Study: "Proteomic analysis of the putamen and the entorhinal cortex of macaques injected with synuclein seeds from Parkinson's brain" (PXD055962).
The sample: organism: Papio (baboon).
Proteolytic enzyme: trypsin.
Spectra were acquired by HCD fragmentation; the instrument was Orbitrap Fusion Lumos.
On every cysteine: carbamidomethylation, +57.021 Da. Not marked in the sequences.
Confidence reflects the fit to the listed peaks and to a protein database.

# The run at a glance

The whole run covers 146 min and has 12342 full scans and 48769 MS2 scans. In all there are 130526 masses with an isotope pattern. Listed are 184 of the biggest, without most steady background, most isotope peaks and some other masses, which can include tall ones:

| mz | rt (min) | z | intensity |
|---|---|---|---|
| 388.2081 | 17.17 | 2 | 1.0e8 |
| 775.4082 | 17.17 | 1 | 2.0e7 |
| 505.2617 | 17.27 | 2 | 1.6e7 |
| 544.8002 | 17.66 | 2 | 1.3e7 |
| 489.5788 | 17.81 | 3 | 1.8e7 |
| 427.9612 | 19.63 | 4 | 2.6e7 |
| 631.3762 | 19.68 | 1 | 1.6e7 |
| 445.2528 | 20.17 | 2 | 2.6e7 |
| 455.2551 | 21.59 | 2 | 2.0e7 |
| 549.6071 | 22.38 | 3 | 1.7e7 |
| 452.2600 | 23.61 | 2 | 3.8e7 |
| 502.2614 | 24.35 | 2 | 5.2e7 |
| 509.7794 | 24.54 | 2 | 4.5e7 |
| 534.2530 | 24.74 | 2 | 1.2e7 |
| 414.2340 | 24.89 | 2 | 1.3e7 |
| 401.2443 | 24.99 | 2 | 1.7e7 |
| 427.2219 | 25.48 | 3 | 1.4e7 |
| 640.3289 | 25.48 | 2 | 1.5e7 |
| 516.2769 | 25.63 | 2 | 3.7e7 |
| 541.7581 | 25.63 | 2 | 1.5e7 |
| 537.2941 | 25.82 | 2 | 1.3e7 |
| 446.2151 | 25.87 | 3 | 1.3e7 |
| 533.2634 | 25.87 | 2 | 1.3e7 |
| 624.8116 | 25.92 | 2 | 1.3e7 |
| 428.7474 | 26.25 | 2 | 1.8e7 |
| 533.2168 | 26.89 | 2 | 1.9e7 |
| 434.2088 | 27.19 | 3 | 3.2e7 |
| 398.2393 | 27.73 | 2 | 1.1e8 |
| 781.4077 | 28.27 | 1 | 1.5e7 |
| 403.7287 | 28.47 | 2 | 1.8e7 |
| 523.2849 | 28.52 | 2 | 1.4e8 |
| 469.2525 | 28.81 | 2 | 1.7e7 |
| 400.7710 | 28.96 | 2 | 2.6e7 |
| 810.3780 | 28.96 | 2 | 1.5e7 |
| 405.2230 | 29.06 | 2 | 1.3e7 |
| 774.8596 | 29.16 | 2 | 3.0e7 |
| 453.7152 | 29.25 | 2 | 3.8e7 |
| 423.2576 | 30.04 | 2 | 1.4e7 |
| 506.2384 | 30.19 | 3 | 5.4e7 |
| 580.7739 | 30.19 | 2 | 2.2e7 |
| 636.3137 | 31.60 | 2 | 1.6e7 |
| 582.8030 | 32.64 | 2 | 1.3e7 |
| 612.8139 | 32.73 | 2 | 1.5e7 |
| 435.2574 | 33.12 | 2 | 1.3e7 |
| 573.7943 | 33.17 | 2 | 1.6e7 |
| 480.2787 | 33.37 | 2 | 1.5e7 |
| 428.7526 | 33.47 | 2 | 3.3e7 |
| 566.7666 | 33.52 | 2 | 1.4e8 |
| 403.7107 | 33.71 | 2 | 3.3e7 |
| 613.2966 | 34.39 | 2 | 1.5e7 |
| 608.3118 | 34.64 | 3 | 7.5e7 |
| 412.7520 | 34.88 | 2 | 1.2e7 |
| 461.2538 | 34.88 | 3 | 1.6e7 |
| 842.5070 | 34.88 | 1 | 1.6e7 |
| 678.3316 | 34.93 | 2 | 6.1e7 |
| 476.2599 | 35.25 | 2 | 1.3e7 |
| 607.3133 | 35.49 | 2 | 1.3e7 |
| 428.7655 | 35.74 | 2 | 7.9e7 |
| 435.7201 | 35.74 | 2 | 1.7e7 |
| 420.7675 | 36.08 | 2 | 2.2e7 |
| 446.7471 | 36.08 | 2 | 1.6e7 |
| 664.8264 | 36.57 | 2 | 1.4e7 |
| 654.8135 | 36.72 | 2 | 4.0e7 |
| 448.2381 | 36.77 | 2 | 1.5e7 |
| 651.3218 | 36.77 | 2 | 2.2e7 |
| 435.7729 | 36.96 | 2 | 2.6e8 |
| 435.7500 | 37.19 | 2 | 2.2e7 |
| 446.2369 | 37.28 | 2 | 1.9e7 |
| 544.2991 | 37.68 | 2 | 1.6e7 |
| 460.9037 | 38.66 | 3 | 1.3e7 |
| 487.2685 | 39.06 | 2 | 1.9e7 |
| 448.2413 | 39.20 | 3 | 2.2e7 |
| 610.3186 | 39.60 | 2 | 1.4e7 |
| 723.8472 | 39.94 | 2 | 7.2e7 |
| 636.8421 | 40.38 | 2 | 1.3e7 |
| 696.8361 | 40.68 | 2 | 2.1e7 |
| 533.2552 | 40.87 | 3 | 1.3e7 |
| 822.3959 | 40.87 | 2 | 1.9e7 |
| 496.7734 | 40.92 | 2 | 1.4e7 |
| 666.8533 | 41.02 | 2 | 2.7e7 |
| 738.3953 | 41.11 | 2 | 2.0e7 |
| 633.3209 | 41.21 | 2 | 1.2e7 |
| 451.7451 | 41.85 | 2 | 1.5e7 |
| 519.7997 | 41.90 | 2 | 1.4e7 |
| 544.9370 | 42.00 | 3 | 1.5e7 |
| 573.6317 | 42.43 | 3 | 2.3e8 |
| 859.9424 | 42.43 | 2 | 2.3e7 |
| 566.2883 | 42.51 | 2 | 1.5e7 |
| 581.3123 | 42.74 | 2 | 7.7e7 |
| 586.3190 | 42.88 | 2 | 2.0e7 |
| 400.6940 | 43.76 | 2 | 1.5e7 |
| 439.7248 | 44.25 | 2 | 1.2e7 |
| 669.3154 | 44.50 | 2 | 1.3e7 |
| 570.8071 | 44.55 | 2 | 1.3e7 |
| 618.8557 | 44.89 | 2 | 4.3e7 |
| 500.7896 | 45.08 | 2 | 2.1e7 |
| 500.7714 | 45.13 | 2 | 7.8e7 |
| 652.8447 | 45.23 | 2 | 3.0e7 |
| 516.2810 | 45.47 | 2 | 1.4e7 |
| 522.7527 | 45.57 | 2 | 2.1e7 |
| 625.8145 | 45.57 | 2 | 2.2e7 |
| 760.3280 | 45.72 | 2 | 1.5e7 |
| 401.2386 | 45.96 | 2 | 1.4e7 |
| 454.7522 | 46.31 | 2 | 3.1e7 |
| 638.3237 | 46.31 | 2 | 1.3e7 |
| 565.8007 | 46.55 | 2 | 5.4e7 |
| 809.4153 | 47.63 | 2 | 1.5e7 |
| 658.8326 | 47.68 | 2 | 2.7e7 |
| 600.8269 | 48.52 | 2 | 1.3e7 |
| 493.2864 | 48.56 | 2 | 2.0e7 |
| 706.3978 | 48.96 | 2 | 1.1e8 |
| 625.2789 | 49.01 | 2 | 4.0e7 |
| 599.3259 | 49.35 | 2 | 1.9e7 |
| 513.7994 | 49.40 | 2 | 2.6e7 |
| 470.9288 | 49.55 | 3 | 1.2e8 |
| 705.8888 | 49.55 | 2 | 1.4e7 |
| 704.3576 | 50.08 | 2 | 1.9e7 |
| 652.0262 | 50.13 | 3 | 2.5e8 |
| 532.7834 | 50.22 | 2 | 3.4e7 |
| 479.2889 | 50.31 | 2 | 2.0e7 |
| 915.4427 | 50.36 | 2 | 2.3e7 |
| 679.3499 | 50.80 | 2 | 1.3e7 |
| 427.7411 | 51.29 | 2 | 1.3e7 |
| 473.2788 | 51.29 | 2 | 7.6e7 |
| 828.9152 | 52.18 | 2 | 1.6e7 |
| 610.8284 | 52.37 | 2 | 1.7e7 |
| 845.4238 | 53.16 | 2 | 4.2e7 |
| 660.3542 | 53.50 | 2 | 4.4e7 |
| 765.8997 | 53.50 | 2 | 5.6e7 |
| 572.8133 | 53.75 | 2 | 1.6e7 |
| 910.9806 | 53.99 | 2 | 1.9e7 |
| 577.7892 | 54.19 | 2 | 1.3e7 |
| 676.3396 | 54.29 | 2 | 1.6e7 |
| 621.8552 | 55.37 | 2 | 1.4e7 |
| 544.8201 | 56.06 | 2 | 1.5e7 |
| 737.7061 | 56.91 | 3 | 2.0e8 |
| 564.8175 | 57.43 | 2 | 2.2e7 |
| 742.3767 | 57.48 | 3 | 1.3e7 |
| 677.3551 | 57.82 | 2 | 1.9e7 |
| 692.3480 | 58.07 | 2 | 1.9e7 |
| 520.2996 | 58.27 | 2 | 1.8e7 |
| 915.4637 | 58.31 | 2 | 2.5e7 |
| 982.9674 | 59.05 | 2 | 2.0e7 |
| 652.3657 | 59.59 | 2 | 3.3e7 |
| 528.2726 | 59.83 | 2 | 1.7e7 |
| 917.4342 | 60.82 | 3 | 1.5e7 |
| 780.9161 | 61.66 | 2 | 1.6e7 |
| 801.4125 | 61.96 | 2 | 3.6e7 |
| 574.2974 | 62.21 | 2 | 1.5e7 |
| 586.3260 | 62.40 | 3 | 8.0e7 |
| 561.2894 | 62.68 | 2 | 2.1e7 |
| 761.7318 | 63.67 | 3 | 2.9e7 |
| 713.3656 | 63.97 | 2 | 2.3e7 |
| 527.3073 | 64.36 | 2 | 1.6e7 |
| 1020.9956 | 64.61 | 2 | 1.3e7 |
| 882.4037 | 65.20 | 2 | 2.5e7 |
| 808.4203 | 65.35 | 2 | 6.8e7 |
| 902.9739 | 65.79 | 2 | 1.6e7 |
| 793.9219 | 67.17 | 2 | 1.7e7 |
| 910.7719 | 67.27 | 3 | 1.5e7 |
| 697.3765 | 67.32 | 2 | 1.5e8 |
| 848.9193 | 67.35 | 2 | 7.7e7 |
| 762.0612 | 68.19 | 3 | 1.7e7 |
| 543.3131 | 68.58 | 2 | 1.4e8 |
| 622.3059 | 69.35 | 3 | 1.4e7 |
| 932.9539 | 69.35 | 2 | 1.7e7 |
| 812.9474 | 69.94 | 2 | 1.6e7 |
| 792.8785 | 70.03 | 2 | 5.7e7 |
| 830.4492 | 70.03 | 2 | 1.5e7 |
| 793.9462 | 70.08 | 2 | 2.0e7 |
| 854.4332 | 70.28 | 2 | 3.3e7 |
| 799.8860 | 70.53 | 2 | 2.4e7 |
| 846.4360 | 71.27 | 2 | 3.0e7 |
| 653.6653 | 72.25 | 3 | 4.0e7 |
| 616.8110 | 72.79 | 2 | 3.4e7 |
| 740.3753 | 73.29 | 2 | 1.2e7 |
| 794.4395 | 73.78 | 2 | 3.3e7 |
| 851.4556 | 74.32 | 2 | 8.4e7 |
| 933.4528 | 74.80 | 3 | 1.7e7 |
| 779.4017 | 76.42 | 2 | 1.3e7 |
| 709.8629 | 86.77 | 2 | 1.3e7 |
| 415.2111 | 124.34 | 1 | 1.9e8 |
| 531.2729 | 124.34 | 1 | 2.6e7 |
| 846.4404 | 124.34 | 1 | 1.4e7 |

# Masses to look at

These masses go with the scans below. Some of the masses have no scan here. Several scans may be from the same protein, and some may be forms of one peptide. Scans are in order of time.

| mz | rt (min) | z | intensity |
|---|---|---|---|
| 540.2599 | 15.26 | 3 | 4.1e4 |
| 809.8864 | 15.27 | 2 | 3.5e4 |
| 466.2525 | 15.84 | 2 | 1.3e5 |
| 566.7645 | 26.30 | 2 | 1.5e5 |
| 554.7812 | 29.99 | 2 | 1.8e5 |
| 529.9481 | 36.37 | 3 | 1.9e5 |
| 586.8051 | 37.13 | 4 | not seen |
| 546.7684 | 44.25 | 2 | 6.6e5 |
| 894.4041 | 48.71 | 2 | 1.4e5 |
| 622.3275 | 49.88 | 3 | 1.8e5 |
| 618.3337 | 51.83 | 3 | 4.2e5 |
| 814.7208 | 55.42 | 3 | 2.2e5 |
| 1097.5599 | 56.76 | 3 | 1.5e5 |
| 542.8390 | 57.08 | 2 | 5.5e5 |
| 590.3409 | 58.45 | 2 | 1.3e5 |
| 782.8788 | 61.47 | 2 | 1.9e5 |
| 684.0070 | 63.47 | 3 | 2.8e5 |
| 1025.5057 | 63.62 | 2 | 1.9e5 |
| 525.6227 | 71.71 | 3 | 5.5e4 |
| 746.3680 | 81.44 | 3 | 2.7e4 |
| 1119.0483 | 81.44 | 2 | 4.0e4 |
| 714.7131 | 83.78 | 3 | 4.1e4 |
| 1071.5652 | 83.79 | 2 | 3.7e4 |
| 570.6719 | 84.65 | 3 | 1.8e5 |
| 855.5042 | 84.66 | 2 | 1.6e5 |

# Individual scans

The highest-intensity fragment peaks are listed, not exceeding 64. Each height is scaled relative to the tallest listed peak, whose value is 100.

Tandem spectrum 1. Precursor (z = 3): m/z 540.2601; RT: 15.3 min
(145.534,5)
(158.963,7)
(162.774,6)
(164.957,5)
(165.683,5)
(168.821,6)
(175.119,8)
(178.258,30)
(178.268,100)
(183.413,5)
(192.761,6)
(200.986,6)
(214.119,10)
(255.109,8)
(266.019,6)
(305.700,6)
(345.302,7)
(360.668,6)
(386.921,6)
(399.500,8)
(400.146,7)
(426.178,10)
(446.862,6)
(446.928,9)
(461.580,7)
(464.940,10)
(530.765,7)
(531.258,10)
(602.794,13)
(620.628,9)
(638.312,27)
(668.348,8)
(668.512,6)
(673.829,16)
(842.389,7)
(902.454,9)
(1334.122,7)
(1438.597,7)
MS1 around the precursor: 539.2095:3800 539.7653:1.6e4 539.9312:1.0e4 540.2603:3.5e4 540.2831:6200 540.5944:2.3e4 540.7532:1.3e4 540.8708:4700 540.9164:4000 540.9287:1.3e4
Assignments: [(175.119, "y1 +R"), (668.348, "y5"), (902.454, "y7 +PH"), (602.794, "y10(2+) +TSN"), (638.312, "y11(2+) +A"), (673.829, "y12(2+) +A"), (255.109, "b4-18"), (214.119, "int. AAA")]
Interpretation: GGSAAATSNPHHENIR, probability 90%

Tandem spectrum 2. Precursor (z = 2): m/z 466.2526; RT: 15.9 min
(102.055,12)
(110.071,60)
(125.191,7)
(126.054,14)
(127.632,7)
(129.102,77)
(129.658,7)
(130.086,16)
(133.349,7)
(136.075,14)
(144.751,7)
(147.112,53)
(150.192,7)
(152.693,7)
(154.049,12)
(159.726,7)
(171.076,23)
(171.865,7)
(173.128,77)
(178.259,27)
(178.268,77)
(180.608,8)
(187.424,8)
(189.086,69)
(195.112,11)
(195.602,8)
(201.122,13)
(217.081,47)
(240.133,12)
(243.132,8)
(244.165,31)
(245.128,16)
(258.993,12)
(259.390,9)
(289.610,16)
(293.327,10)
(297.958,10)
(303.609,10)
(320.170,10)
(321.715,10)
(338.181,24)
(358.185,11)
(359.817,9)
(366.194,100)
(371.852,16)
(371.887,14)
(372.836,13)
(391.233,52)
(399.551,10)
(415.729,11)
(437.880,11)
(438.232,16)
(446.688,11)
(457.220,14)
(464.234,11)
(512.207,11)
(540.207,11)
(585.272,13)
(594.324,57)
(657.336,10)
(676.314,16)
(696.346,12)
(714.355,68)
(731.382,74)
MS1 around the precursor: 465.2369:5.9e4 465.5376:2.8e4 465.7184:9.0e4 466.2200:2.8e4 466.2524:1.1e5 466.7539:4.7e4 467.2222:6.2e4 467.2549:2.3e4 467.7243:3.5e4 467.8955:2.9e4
Assignments: [(147.112, "y1 +K"), (438.232, "y3 +YQ"), (594.324, "y5 +GV"), (731.382, "y6 +H"), (366.194, "y6(2+)"), (415.729, "y7(2+) +V"), (201.122, "b2 +TV"), (338.181, "b3 +H"), (657.336, "b6 +GVY"), (129.102, "y1-18"), (130.086, "y1-17"), (714.355, "y6-17"), (320.170, "b3-18"), (173.128, "a2"), (457.220, "int. HGVY"), (110.071, "imm H"), (136.075, "imm Y")]
Interpretation: TVHGVYQK, probability 99%

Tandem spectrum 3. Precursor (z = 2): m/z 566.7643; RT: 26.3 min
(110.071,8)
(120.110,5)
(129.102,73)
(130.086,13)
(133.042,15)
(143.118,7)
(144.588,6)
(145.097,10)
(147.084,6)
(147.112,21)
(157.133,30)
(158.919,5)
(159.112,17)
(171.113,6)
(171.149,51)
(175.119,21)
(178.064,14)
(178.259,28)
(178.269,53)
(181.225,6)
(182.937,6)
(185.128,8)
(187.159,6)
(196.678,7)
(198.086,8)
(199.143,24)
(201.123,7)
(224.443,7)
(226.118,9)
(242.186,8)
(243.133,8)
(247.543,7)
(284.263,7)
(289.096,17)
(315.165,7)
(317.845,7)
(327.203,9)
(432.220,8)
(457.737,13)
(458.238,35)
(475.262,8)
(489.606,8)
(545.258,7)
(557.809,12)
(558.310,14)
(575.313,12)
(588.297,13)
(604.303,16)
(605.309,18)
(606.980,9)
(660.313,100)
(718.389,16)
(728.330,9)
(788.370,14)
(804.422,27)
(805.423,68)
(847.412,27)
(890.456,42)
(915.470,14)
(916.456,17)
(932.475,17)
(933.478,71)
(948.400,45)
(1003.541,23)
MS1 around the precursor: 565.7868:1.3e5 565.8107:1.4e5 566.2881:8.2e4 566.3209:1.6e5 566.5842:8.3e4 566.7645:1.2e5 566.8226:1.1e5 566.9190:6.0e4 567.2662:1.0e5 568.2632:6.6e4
Assignments: [(175.119, "y1 +R"), (432.220, "y3 +QE"), (660.313, "y5 +PM"), (788.370, "y6 +Q"), (948.400, "y7 +C"), (185.128, "b2 +AL"), (157.133, "a2"), (133.042, "imm C(cam)")]
Interpretation: ALCQPMQER, probability 99%
Probably mixed in: VVQSLEQTAR, charge 2, m/z 565.81; its peaks: b2 199.143, b3 327.203, y4 475.262, y5 604.303, y7 804.422, y8 932.475

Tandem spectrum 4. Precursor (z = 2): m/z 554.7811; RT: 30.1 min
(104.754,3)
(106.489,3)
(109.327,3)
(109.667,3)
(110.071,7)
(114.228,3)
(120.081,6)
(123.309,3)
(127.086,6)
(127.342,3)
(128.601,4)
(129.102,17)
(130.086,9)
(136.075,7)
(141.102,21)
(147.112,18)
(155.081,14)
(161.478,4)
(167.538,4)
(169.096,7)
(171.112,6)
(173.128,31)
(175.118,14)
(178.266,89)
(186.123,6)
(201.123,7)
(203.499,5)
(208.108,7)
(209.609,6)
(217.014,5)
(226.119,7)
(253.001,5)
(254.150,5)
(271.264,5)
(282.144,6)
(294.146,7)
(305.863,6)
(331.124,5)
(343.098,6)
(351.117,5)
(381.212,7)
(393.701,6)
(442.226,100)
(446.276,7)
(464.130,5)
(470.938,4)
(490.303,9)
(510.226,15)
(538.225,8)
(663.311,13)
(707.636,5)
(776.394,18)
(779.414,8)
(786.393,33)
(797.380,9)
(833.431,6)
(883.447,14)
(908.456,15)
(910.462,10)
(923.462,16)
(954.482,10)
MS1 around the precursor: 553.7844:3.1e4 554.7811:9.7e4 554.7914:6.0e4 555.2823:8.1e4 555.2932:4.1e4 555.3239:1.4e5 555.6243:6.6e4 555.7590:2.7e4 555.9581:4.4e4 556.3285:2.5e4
Assignments: [(175.118, "y1 +R"), (786.393, "y7"), (393.701, "y7(2+)"), (883.447, "y8 +P"), (442.226, "y8(2+)"), (954.482, "y9 +A"), (155.081, "b2 +GP"), (226.119, "b3 +A"), (208.108, "b3-18"), (127.086, "a2")]
Interpretation: GPAPPAMPQSR, probability 90%

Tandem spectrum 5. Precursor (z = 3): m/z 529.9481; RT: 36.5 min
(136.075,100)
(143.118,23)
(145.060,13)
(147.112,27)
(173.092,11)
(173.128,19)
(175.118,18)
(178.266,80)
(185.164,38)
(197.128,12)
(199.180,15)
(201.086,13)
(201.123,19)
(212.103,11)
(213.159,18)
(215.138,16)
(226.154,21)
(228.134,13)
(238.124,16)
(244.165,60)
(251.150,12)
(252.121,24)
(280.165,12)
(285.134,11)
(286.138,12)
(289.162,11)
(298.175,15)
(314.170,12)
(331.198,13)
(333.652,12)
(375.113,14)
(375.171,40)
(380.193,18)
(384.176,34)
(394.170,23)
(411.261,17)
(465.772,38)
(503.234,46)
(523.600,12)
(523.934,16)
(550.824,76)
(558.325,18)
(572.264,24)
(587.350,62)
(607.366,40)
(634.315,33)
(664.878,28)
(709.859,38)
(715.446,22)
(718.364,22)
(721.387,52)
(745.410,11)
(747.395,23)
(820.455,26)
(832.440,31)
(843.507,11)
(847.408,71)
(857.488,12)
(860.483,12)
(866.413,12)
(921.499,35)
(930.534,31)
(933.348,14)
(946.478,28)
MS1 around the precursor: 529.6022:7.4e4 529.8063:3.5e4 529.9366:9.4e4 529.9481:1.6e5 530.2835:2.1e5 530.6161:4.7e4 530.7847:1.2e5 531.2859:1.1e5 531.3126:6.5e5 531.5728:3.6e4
Assignments: [(175.118, "y1 +R"), (587.350, "y5"), (715.446, "y6 +K"), (843.507, "y7 +Q"), (930.534, "y8 +S"), (465.772, "y8(2+)"), (550.824, "y10(2+) +GI"), (607.366, "y11(2+) +L"), (664.878, "y12(2+) +D"), (375.113, "b4"), (145.060, "a2"), (286.138, "int. DLG")]
Interpretation: N[Deamidated]GSDLGISQKPTTIR, probability 95%

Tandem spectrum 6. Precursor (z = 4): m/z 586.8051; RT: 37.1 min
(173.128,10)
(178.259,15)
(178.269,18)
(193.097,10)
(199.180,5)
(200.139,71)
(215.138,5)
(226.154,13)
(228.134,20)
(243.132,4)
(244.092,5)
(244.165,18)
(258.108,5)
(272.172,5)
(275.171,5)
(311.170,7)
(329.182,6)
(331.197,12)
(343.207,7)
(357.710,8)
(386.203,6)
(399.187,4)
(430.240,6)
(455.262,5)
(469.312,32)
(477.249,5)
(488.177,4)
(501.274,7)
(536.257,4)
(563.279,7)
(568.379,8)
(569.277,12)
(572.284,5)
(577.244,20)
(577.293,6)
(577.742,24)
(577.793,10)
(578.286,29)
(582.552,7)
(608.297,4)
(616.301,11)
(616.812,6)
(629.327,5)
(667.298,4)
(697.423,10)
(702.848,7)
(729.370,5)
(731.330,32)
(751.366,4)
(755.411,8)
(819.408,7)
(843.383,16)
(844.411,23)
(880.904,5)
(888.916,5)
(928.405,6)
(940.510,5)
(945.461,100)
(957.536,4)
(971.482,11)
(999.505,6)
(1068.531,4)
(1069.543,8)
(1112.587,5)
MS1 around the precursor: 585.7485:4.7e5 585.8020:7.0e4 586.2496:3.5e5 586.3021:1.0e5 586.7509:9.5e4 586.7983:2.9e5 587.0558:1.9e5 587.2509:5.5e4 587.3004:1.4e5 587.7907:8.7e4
Assignments: [(244.165, "y2 +PK"), (469.312, "y4 +PK"), (568.379, "y5 +V"), (697.423, "y6 +E"), (940.510, "y8 +DQ"), (1069.543, "y9 +E"), (616.812, "y10(2+) +Y"), (629.327, "b5"), (999.505, "b8 +LEQ"), (1112.587, "b9 +L"), (702.848, "b11(2+) +YE"), (888.916, "b14(2+) +DQE"), (226.154, "y2-18"), (608.297, "y10-17(2+)"), (751.366, "b12-18(2+)"), (582.552, "parent-17(4+)")]
Interpretation: KKNEELEQLYEDQEVPKPK, probability 99%
Probably mixed in: NITLDDASAPR, charge 2, m/z 586.80; its peaks: b2 228.134, y2 272.172, b3 329.182, y3 343.207, y4 430.240, y5 501.274, y6 616.301, y7 731.330, y8 844.411, y9 945.461

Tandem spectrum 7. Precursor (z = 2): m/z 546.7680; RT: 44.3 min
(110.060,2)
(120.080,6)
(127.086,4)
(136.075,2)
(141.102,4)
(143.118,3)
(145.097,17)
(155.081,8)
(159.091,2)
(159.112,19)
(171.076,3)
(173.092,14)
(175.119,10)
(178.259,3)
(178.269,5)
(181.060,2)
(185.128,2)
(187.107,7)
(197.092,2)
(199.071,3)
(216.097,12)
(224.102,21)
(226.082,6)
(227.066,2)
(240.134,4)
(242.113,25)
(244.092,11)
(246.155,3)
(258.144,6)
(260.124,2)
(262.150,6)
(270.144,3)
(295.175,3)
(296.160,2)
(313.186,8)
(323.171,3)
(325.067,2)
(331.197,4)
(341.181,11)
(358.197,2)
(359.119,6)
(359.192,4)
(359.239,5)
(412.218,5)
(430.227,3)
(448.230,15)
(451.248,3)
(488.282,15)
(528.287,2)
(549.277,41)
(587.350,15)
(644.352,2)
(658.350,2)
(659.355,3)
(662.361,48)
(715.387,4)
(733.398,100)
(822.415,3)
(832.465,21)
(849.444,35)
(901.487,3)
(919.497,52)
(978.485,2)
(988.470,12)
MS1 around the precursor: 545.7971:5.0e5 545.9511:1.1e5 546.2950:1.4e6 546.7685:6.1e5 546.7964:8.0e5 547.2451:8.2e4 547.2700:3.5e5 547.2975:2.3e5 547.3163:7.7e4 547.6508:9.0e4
Assignments: [(175.119, "y1 +R"), (246.155, "y2 +A"), (359.239, "y3 +I"), (488.282, "y4 +E"), (587.350, "y5 +V"), (849.444, "y7 +DF"), (978.485, "y8 +E"), (244.092, "b2 +NE"), (359.119, "b3 +D"), (226.082, "b2-18"), (227.066, "b2-17"), (216.097, "a2"), (120.080, "imm F")]
Interpretation: NEDFVEIAR, probability 99%
Probably mixed in: ATSVALTWSR, charge 2, m/z 546.29; its peaks: b2 173.092, b3 260.124, y2 262.150, b4 359.192, b5 430.227, y3 448.230, y4 549.277, y5 662.361, y6 733.398, y7 832.465, y8 919.497

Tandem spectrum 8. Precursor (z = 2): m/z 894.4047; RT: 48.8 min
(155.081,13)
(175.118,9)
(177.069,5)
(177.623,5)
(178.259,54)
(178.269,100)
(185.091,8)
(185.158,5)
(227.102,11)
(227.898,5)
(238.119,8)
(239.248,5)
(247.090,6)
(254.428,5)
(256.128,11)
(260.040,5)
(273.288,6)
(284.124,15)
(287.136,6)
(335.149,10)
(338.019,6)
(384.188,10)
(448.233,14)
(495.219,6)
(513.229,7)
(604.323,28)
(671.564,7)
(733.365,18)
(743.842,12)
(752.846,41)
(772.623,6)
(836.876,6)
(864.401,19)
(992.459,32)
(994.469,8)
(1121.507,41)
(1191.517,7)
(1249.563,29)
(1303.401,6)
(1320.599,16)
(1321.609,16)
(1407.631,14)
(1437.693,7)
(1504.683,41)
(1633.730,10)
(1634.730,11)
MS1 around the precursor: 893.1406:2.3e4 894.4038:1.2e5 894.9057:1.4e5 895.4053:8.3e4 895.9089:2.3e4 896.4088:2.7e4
Assignments: [(175.118, "y1 +R"), (335.149, "y2 +C"), (448.233, "y3 +L"), (604.323, "y5 +GV"), (733.365, "y6 +E"), (864.401, "y7 +M"), (992.459, "y8 +Q"), (1121.507, "y9 +E"), (1249.563, "y10 +Q"), (1320.599, "y11 +A"), (1407.631, "y12 +S"), (1504.683, "y13 +P"), (752.846, "y13(2+)"), (1633.730, "y14 +E"), (155.081, "b2 +GP"), (284.124, "b3 +E"), (743.842, "y13-18(2+)"), (256.128, "a3"), (185.091, "int. PS"), (227.102, "int. PE"), (287.136, "int. SAQ"), (384.188, "int. PSAQ"), (513.229, "int. PSAQE"), (1321.609, "y11 iso1"), (1634.730, "y14 iso1")]
Interpretation: GPEPSAQEQMEGVLCR, probability 99%

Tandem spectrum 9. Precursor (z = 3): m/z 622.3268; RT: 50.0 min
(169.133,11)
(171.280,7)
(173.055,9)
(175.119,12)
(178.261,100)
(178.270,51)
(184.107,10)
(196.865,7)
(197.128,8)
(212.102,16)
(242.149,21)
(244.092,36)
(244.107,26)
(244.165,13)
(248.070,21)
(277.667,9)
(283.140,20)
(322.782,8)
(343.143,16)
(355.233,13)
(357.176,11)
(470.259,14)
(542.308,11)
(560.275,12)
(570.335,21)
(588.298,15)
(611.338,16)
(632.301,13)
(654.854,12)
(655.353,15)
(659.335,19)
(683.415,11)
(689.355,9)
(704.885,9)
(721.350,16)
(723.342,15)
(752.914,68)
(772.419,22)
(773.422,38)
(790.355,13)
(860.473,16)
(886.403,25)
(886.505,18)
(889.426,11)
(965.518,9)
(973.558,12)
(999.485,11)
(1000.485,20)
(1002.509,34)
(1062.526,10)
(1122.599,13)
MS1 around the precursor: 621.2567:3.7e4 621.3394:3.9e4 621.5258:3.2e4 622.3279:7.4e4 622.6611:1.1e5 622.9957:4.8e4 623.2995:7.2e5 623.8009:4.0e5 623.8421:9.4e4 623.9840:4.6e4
Assignments: [(175.119, "y1 +R"), (570.335, "y5"), (683.415, "y6 +L"), (1122.599, "y11"), (611.338, "y12(2+) +V"), (654.854, "y13(2+) +S"), (752.914, "y15(2+) +PV"), (248.070, "b2 +CS"), (343.143, "b3-18"), (283.140, "int. PQG"), (655.353, "y13(2+) iso1")]
Interpretation: CSLPVSVGSSAHLPQGLR, probability 90%
Probably mixed in: DGALLIAGSEAPK, charge 2, m/z 621.34; its peaks: b2 173.055, b3 244.092, y2 244.165, b4 357.176, b5 470.259, y6 588.298, y7 659.335, y8 772.419

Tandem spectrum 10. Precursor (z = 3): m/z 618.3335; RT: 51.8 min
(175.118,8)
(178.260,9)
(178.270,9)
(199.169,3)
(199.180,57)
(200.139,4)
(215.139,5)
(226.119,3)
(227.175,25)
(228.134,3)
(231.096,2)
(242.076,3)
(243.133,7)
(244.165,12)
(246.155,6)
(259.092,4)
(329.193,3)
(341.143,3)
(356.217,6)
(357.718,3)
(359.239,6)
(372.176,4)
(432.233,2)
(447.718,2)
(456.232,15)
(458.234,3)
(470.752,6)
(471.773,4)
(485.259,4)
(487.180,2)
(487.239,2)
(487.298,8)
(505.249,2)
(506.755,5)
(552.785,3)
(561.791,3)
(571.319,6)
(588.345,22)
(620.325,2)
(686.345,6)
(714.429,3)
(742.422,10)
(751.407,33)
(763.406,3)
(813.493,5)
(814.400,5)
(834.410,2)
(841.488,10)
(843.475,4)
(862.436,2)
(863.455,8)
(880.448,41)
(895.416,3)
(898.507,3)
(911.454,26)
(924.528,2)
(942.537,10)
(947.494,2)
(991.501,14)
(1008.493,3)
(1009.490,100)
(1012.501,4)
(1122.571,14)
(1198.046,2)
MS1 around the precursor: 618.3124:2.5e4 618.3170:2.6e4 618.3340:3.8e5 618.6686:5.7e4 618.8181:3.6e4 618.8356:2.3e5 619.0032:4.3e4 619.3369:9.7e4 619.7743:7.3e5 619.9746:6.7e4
Assignments: [(175.118, "y1 +R"), (329.193, "y3 +GP"), (458.234, "y4 +E"), (571.319, "y5 +L"), (686.345, "y6 +D"), (814.400, "y7 +Q"), (911.454, "y8 +P"), (456.232, "y8(2+)"), (1012.501, "y9 +T"), (506.755, "y9(2+)"), (742.422, "b6"), (841.488, "b7 +V"), (942.537, "b8 +T"), (471.773, "b8(2+)"), (447.718, "y8-17(2+)"), (924.528, "b8-18"), (714.429, "a6"), (813.493, "a7"), (341.143, "int. PQD")]
Interpretation: FLREPVVTPQDLEGPR, probability 99%

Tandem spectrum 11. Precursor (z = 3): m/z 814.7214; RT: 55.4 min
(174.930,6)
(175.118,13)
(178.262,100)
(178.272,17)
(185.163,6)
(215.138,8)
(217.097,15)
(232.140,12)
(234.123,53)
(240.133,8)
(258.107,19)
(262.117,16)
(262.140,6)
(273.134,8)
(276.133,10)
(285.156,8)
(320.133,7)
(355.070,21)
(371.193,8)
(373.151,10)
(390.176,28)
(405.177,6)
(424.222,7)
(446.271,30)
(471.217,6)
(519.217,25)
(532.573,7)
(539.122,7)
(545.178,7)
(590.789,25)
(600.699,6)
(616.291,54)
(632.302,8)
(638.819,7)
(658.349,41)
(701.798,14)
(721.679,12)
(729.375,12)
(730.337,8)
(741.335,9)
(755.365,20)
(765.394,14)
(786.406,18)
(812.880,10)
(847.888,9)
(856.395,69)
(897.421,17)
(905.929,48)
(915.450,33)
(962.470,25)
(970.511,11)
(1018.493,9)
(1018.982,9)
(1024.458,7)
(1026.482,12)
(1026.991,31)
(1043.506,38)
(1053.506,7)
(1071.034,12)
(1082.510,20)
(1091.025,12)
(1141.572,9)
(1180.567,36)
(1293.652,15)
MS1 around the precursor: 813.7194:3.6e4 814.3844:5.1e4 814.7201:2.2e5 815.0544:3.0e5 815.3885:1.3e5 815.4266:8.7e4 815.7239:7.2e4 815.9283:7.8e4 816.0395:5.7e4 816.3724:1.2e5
Assignments: [(175.118, "y1 +R"), (232.140, "y2 +G"), (446.271, "y4 +TL"), (658.349, "y6 +PD"), (786.406, "y7 +Q"), (915.450, "y8 +E"), (1043.506, "y9 +Q"), (1180.567, "y10 +H"), (590.789, "y10(2+)"), (1293.652, "y11 +L"), (755.365, "y13(2+) +SE"), (812.880, "y14(2+) +D"), (856.395, "y15(2+) +S"), (905.929, "y16(2+) +V"), (962.470, "y17(2+) +L"), (1026.991, "y18(2+) +E"), (1091.025, "y19(2+) +Q"), (262.117, "b2 +NF"), (390.176, "b3 +Q"), (519.217, "b4 +E"), (632.302, "b5 +L"), (1026.482, "y9-17"), (638.819, "y11-17(2+)"), (847.888, "y15-17(2+)"), (897.421, "y16-17(2+)"), (1082.510, "y19-17(2+)"), (373.151, "b3-17"), (234.123, "a2"), (215.138, "int. TL"), (258.107, "int. QE"), (276.133, "int. FQ"), (371.193, "int. QEL"), (405.177, "int. FQE")]
Interpretation: NFQELVSDSELHQEQPDTLGR, probability 99%

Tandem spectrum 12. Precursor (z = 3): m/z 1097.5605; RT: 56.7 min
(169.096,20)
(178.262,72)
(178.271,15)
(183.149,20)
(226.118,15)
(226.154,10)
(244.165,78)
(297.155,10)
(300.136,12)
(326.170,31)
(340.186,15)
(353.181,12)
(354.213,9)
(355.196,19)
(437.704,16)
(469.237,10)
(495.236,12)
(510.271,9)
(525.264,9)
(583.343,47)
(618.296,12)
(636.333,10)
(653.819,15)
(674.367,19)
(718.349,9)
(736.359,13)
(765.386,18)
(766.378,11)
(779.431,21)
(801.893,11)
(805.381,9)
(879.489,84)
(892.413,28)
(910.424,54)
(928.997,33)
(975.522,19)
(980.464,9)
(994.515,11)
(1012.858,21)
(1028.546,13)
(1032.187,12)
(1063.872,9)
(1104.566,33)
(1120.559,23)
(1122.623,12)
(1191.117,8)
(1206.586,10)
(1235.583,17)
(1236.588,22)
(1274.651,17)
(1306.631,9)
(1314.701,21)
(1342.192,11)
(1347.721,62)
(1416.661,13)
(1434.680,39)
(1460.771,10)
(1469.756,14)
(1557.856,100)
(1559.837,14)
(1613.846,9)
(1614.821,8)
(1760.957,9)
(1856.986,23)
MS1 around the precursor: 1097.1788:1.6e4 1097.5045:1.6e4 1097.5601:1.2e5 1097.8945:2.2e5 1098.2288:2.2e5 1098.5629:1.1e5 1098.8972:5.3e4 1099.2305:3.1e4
Assignments: [(244.165, "y2 +PK"), (583.343, "y5 +PLE"), (879.489, "y8 +PAQ"), (994.515, "y9 +D"), (1347.721, "y12 +PQK"), (674.367, "y12(2+)"), (1557.856, "y14 +PL"), (779.431, "y14(2+)"), (1856.986, "y17 +PAM"), (928.997, "y17(2+)"), (1028.546, "y19(2+) +AQ"), (1191.117, "y22(2+) +PID"), (1342.192, "y25(2+) +QSS"), (1469.756, "y28(2+) +PSA"), (1063.872, "y31(3+) +PGP"), (353.181, "b4"), (736.359, "b8"), (910.424, "b10 +SS"), (1120.559, "b12 +PI"), (1235.583, "b13 +D"), (1306.631, "b14 +A"), (1434.680, "b15 +Q"), (1206.586, "b24(2+)"), (226.154, "y2-18"), (355.196, "y3-18"), (718.349, "b8-18"), (805.381, "b9-18"), (892.413, "b10-18"), (1416.661, "b15-18"), (169.096, "int. PA"), (226.118, "int. QP"), (297.155, "int. AQP"), (300.136, "int. PAM"), (326.170, "int. PID"), (340.186, "int. PLE"), (354.213, "int. PQK"), (469.237, "int. PQKD"), (510.271, "int. PAMPL"), (525.264, "int. PIDAQ"), (636.333, "int. PAQPLE"), (1236.588, "b13 iso1")]
Interpretation: TPGPPSAQSSPIDAQPAMPLPQKDPAQPLEPK, probability 50%; alternatively PTGPPSAQSSPIDAQPAMPLPQKDPAQPLEPK, probability 40%
The peaks leave doubt about the order of one residue pair.

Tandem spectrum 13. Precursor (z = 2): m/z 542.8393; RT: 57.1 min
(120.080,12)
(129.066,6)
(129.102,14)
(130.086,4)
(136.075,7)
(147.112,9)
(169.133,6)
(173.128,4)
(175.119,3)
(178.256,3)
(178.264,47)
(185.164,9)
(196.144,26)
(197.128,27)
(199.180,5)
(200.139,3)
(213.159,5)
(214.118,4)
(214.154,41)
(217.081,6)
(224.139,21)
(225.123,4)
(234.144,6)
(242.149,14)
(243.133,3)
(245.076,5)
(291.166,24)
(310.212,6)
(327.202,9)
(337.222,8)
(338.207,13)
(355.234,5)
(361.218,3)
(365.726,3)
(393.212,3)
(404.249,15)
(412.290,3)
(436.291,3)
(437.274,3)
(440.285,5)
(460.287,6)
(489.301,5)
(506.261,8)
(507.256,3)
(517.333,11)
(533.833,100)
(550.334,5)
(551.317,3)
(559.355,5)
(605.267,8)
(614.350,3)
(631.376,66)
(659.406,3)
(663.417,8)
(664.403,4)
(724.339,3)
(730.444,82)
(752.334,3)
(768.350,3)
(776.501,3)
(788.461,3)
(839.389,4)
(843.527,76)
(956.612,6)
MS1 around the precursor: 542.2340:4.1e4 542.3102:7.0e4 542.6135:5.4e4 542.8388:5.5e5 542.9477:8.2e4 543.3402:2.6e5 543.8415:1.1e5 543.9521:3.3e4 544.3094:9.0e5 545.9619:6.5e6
Assignments: [(147.112, "y1 +K"), (234.144, "y2 +S"), (291.166, "y3 +G"), (404.249, "y4 +L"), (517.333, "y5 +L"), (631.376, "y6 +N"), (730.444, "y7 +V"), (365.726, "y7(2+)"), (843.527, "y8 +I"), (956.612, "y9 +I"), (242.149, "b2 +QI"), (355.234, "b3 +I"), (129.102, "y1-18"), (130.086, "y1-17"), (614.350, "y6-17"), (224.139, "b2-18"), (225.123, "b2-17"), (337.222, "b3-18"), (338.207, "b3-17"), (436.291, "b4-18"), (437.274, "b4-17"), (550.334, "b5-18"), (551.317, "b5-17"), (663.417, "b6-18"), (664.403, "b6-17"), (776.501, "b7-18"), (214.154, "a2"), (533.833, "parent-18(2+)"), (185.164, "int. IV-28"), (213.159, "int. IV"), (214.118, "int. VN"), (327.202, "int. IVN"), (440.285, "int. IIVN")]
Interpretation: QIIVNLLGSK, probability 99%
Probably mixed in: DREGFFTNGLTLGAK, charge 3, m/z 542.61; its peaks: y5 489.301, b5 605.267, y7 659.406, b6 752.334

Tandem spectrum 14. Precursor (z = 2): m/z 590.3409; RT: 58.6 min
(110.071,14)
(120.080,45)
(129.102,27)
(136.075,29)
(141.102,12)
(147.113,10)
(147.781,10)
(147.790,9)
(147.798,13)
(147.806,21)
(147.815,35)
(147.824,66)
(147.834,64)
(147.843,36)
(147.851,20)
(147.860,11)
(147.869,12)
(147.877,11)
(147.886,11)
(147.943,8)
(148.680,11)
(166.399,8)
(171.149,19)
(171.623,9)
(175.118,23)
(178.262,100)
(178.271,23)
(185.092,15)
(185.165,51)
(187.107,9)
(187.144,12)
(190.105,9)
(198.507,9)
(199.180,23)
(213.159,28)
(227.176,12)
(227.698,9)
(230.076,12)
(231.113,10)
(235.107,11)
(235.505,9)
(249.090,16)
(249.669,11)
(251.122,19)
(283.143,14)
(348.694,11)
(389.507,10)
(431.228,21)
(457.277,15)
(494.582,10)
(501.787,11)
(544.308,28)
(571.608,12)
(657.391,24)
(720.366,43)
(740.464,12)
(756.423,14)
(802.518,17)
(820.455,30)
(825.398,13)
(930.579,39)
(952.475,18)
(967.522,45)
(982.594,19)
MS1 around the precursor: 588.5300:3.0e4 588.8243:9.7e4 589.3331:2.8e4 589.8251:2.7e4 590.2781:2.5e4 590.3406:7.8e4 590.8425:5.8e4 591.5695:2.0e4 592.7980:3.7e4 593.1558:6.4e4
Assignments: [(147.113, "y1 +K"), (457.277, "y4 +PVN"), (544.308, "y5 +S"), (657.391, "y6 +I"), (967.522, "y8 +FY"), (213.159, "b2 +VL"), (820.455, "b7"), (129.102, "y1-18"), (185.165, "a2"), (120.080, "imm F"), (136.075, "imm Y")]
Interpretation: VLFYISPVNK, probability 99%

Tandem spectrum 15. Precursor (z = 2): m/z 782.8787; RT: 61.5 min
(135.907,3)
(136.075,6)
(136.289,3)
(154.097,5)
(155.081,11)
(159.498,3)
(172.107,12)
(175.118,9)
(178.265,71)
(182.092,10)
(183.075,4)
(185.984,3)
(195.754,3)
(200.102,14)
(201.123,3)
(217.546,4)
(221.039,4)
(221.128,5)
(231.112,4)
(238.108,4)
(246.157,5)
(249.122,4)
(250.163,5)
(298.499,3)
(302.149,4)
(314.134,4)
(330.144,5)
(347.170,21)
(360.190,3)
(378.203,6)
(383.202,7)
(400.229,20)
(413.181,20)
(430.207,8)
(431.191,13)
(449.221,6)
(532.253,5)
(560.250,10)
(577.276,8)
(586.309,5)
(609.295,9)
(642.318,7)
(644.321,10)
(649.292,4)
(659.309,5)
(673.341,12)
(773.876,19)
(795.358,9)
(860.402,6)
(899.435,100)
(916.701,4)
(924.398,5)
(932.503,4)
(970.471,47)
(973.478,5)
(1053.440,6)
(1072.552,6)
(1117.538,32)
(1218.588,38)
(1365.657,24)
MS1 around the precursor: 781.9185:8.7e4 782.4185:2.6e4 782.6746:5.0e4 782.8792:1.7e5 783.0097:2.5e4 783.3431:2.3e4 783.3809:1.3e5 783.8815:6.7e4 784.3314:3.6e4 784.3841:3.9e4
Assignments: [(175.118, "y1 +R"), (400.229, "y3 +PQ"), (586.309, "y4 +W"), (673.341, "y5 +S"), (899.435, "y7 +PE"), (970.471, "y8 +A"), (1117.538, "y9 +F"), (1218.588, "y10 +T"), (1365.657, "y11 +F"), (200.102, "b2 +QA"), (347.170, "b3 +F"), (383.202, "y3-17"), (182.092, "b2-18"), (183.075, "b2-17"), (330.144, "b3-17"), (430.207, "b4-18"), (431.191, "b4-17"), (577.276, "b5-18"), (649.292, "b6-17"), (172.107, "a2"), (773.876, "parent-18(2+)"), (221.128, "int. FT-28"), (231.112, "int. FT-18"), (249.122, "int. FT"), (314.134, "int. PES")]
Interpretation: QAFTFAPESWPQR, probability 99%

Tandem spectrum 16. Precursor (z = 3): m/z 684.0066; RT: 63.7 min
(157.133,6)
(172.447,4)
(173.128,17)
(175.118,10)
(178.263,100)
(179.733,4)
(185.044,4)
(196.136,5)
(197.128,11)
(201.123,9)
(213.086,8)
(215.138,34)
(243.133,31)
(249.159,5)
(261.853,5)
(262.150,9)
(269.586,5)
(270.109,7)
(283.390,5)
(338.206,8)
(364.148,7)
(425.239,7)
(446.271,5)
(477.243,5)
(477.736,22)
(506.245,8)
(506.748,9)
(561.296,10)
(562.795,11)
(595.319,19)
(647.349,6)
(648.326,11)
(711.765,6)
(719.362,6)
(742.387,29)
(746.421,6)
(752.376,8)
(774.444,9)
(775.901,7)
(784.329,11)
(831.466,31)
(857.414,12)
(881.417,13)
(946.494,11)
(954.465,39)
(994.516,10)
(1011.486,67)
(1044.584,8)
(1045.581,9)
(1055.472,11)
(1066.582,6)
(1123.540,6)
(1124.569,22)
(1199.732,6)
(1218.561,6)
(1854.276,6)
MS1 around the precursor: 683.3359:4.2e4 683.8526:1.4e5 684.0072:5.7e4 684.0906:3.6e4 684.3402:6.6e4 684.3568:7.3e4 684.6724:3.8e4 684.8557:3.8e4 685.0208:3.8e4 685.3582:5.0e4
Assignments: [(175.118, "y1 +R"), (262.150, "y2 +S"), (561.296, "y5 +ALD"), (648.326, "y6 +S"), (719.362, "y7 +A"), (946.494, "y10 +GGL"), (201.123, "b2 +TV"), (1218.561, "b12"), (173.128, "a2")]
Interpretation: TVTYEDPQAVGGLASALDSR, probability 90%
Probably mixed in: ELLGPDFGYVTR, charge 2, m/z 683.85; its peaks: b2 243.133, y5 595.319, y6 742.387, y7 857.414, y8 954.465, y9 1011.486, y10 1124.569

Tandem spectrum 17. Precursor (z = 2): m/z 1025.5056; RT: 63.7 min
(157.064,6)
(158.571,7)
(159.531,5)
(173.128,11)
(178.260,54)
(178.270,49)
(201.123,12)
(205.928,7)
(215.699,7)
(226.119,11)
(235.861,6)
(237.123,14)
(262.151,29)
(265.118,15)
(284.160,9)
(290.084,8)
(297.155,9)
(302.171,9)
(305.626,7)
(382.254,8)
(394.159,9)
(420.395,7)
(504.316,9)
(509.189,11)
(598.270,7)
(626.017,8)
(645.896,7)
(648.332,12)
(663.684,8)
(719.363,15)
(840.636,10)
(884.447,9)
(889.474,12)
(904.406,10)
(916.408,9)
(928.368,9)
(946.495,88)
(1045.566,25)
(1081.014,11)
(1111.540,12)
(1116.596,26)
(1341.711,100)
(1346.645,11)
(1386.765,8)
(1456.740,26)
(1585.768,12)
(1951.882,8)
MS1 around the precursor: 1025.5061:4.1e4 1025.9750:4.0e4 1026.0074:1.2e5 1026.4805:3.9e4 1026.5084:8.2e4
The same neutral mass as scan 16, at another charge and at about the same time. The peaks in common include that scan's b2, y2, y6, y7 and y10.
Assignments: [(262.151, "y2 +SR"), (648.332, "y6"), (719.363, "y7 +A"), (889.474, "y9 +GL"), (946.495, "y10 +G"), (1045.566, "y11 +V"), (1116.596, "y12 +A"), (1341.711, "y14 +PQ"), (1456.740, "y15 +D"), (1585.768, "y16 +E"), (201.123, "b2 +TV"), (302.171, "b3 +T"), (284.160, "b3-18"), (916.408, "b8-18"), (173.128, "a2"), (226.119, "int. PQ"), (237.123, "int. TY-28"), (265.118, "int. TY"), (297.155, "int. PQA"), (394.159, "int. TYE"), (509.189, "int. TYED")]
Interpretation: TVTYEDPQAVGGLASALDSR, probability 99%

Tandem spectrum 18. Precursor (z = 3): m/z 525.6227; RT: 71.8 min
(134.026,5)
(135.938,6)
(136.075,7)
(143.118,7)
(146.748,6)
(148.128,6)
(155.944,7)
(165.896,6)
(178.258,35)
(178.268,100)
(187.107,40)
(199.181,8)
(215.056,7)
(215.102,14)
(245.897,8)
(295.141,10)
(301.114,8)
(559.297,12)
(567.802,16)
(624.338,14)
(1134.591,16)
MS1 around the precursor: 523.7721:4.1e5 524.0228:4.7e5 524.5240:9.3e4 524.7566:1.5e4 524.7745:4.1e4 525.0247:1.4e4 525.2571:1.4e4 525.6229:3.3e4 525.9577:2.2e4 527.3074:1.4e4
Assignments: [(559.297, "y4"), (1134.591, "y9"), (567.802, "y9(2+)"), (624.338, "y10(2+) +L"), (215.102, "b2 +DV"), (187.107, "a2"), (136.075, "imm Y")]
Interpretation: DVILGLEYLHFQK, probability 90%

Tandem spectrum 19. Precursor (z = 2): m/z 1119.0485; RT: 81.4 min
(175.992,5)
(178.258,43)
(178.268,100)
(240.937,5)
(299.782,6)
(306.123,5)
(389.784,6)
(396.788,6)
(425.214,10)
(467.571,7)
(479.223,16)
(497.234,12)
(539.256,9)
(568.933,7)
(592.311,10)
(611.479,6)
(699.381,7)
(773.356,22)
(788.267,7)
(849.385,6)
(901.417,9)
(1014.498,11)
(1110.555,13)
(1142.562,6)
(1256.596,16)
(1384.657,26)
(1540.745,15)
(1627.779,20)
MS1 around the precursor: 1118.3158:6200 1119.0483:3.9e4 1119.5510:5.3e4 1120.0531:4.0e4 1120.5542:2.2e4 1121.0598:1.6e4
Assignments: [(425.214, "y3 +SYR"), (539.256, "y4 +N"), (773.356, "y6 +SF"), (901.417, "y7 +Q"), (1014.498, "y8 +L"), (1142.562, "y9 +Q"), (1256.596, "y10 +N"), (1384.657, "y11 +Q"), (1540.745, "y13 +GV"), (1627.779, "y14 +S"), (497.234, "b5"), (479.223, "b5-18"), (592.311, "b6-18")]
Interpretation: [Gln->pyro-Glu]-QLANSLSGVQNQLQSFNSYR, probability 99%

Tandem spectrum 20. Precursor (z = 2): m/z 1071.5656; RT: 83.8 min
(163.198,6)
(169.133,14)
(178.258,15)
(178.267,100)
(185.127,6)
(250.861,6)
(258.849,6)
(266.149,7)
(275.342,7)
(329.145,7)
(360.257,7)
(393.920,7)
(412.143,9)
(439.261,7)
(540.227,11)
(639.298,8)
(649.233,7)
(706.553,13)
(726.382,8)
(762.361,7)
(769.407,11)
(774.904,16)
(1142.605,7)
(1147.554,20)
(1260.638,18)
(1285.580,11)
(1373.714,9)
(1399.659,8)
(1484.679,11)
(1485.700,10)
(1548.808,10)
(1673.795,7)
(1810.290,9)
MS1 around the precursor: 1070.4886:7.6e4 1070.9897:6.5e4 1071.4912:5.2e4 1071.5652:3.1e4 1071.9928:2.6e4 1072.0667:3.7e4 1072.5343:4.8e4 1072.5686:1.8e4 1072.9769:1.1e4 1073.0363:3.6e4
Assignments: [(762.361, "y7"), (1147.554, "y11"), (1260.638, "y12 +L"), (1373.714, "y13 +L"), (329.145, "b3 +QEA"), (769.407, "b7"), (540.227, "b5-17"), (639.298, "b6-17")]
Interpretation: QEAIDVLLLGNTLNSDLADK, probability 90%

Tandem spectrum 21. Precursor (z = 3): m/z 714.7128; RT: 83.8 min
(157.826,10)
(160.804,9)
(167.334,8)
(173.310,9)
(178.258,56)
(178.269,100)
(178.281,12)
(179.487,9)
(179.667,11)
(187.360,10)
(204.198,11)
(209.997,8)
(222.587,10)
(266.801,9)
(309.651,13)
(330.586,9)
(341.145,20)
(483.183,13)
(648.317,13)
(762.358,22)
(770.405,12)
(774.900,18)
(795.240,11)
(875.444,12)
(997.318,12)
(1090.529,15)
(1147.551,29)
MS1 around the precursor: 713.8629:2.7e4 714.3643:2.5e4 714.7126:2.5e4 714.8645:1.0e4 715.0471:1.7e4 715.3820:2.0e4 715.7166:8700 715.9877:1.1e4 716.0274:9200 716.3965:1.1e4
Assignments: [(648.317, "y6"), (762.358, "y7 +N"), (875.444, "y8 +L"), (1090.529, "y10 +NT"), (1147.551, "y11 +G")]
Interpretation: QEAIDVLLLGNTLNSDLADK, probability 90%

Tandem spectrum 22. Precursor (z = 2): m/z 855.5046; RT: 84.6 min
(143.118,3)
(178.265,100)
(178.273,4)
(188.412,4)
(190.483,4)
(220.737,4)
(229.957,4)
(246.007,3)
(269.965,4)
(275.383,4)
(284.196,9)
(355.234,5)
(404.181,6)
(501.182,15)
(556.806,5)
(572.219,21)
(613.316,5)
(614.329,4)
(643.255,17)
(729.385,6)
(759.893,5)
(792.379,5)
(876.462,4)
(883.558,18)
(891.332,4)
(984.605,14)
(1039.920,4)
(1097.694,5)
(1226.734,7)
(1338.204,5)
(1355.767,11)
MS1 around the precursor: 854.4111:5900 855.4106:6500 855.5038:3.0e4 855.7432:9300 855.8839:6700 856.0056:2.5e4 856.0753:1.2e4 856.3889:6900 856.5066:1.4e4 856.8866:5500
Assignments: [(883.558, "y8"), (984.605, "y9 +T"), (1097.694, "y10 +L"), (1226.734, "y11 +E"), (1355.767, "y12 +E"), (284.196, "b3 +GLL"), (355.234, "b4 +A"), (613.316, "b6 +EE"), (143.118, "a2")]
Interpretation: GLLAEELTPLILATQK, probability 90%

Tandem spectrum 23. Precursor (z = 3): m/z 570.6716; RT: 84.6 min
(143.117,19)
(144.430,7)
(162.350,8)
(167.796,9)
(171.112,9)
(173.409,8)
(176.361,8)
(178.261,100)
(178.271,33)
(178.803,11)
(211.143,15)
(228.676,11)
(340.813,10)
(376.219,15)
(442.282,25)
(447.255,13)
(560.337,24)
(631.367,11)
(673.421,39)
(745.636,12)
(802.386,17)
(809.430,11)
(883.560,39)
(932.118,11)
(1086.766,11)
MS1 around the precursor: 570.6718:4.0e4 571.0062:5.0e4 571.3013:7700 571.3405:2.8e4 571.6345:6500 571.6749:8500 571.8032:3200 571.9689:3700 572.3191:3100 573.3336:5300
Assignments: [(376.219, "y3 +TQK"), (447.255, "y4 +A"), (560.337, "y5 +L"), (673.421, "y6 +I"), (883.560, "y8 +PL"), (442.282, "y8(2+)"), (171.112, "b2 +GL"), (809.430, "b8-18"), (143.117, "a2"), (211.143, "int. PL")]
Interpretation: GLLAEELTPLILATQK, probability 90%

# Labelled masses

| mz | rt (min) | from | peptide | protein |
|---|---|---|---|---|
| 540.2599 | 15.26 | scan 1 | GGSAAATSNPHHENIR | MFF |
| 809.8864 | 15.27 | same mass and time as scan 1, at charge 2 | GGSAAATSNPHHENIR | MFF |
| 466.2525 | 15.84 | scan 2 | TVHGVYQK | TOPORS |
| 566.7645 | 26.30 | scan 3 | ALCQPMQER | SPTBN2 |
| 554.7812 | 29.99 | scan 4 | GPAPPAMPQSR | SPTBN2 |
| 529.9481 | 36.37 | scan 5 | N[Deamidated]GSDLGISQKPTTIR | RTN3 |
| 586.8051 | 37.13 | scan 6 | KKNEELEQLYEDQEVPKPK | PNPO |
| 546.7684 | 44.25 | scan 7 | NEDFVEIAR | SYNJ1 |
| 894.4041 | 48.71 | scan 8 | GPEPSAQEQMEGVLCR | SPTBN2 |
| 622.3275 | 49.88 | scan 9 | CSLPVSVGSSAHLPQGLR | ABLIM2 |
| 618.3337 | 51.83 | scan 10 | FLREPVVTPQDLEGPR | MAP1S |
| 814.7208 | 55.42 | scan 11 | NFQELVSDSELHQEQPDTLGR | RTN3 |
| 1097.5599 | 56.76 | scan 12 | TPGPPSAQSSPIDAQPAMPLPQKDPAQPLEPK (only a guess) | SYNJ1, if the peptide is right |
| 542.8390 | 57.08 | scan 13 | QIIVNLLGSK | SYNJ1 |
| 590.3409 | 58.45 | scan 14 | VLFYISPVNK | AVL9 |
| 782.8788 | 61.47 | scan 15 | QAFTFAPESWPQR | RTN3 |
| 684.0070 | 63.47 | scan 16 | TVTYEDPQAVGGLASALDSR | TOM1L2 |
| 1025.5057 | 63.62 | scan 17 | TVTYEDPQAVGGLASALDSR | TOM1L2 |
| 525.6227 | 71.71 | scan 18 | DVILGLEYLHFQK | CAMKK1 |
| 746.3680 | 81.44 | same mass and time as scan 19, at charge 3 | [Gln->pyro-Glu]-QLANSLSGVQNQLQSFNSYR | SPTBN2 |
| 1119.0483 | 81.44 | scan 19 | [Gln->pyro-Glu]-QLANSLSGVQNQLQSFNSYR | SPTBN2 |
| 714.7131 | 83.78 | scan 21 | QEAIDVLLLGNTLNSDLADK | SYNJ1 |
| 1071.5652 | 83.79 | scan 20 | QEAIDVLLLGNTLNSDLADK | SYNJ1 |
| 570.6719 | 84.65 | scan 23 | GLLAEELTPLILATQK | ETFA |
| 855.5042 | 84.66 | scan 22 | GLLAEELTPLILATQK | ETFA |

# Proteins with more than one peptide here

- Scans 3, 4, 8 and 19: 4 peptides of Spectrin beta chain (SPTBN2, A0A096MRI4, Papio anubis). These scans cover residues 332-351, 1472-1480, 2188-2198 and 2212-2227 of its 2390 residues.
- Scans 5, 11 and 15: 3 peptides of Reticulon (RTN3, A0A2I3LIZ9, Papio anubis). These scans cover residues 554-574, 774-786 and 797-811 of its 1030 residues.
- Scans 7, 13, 20 and 21: 3 peptides of Synaptojanin-1 (SYNJ1, A0A2I3MT38, Papio anubis). These scans cover residues 374-383, 551-570 and 779-787 of its 1389 residues. Scan 12 may belong here too.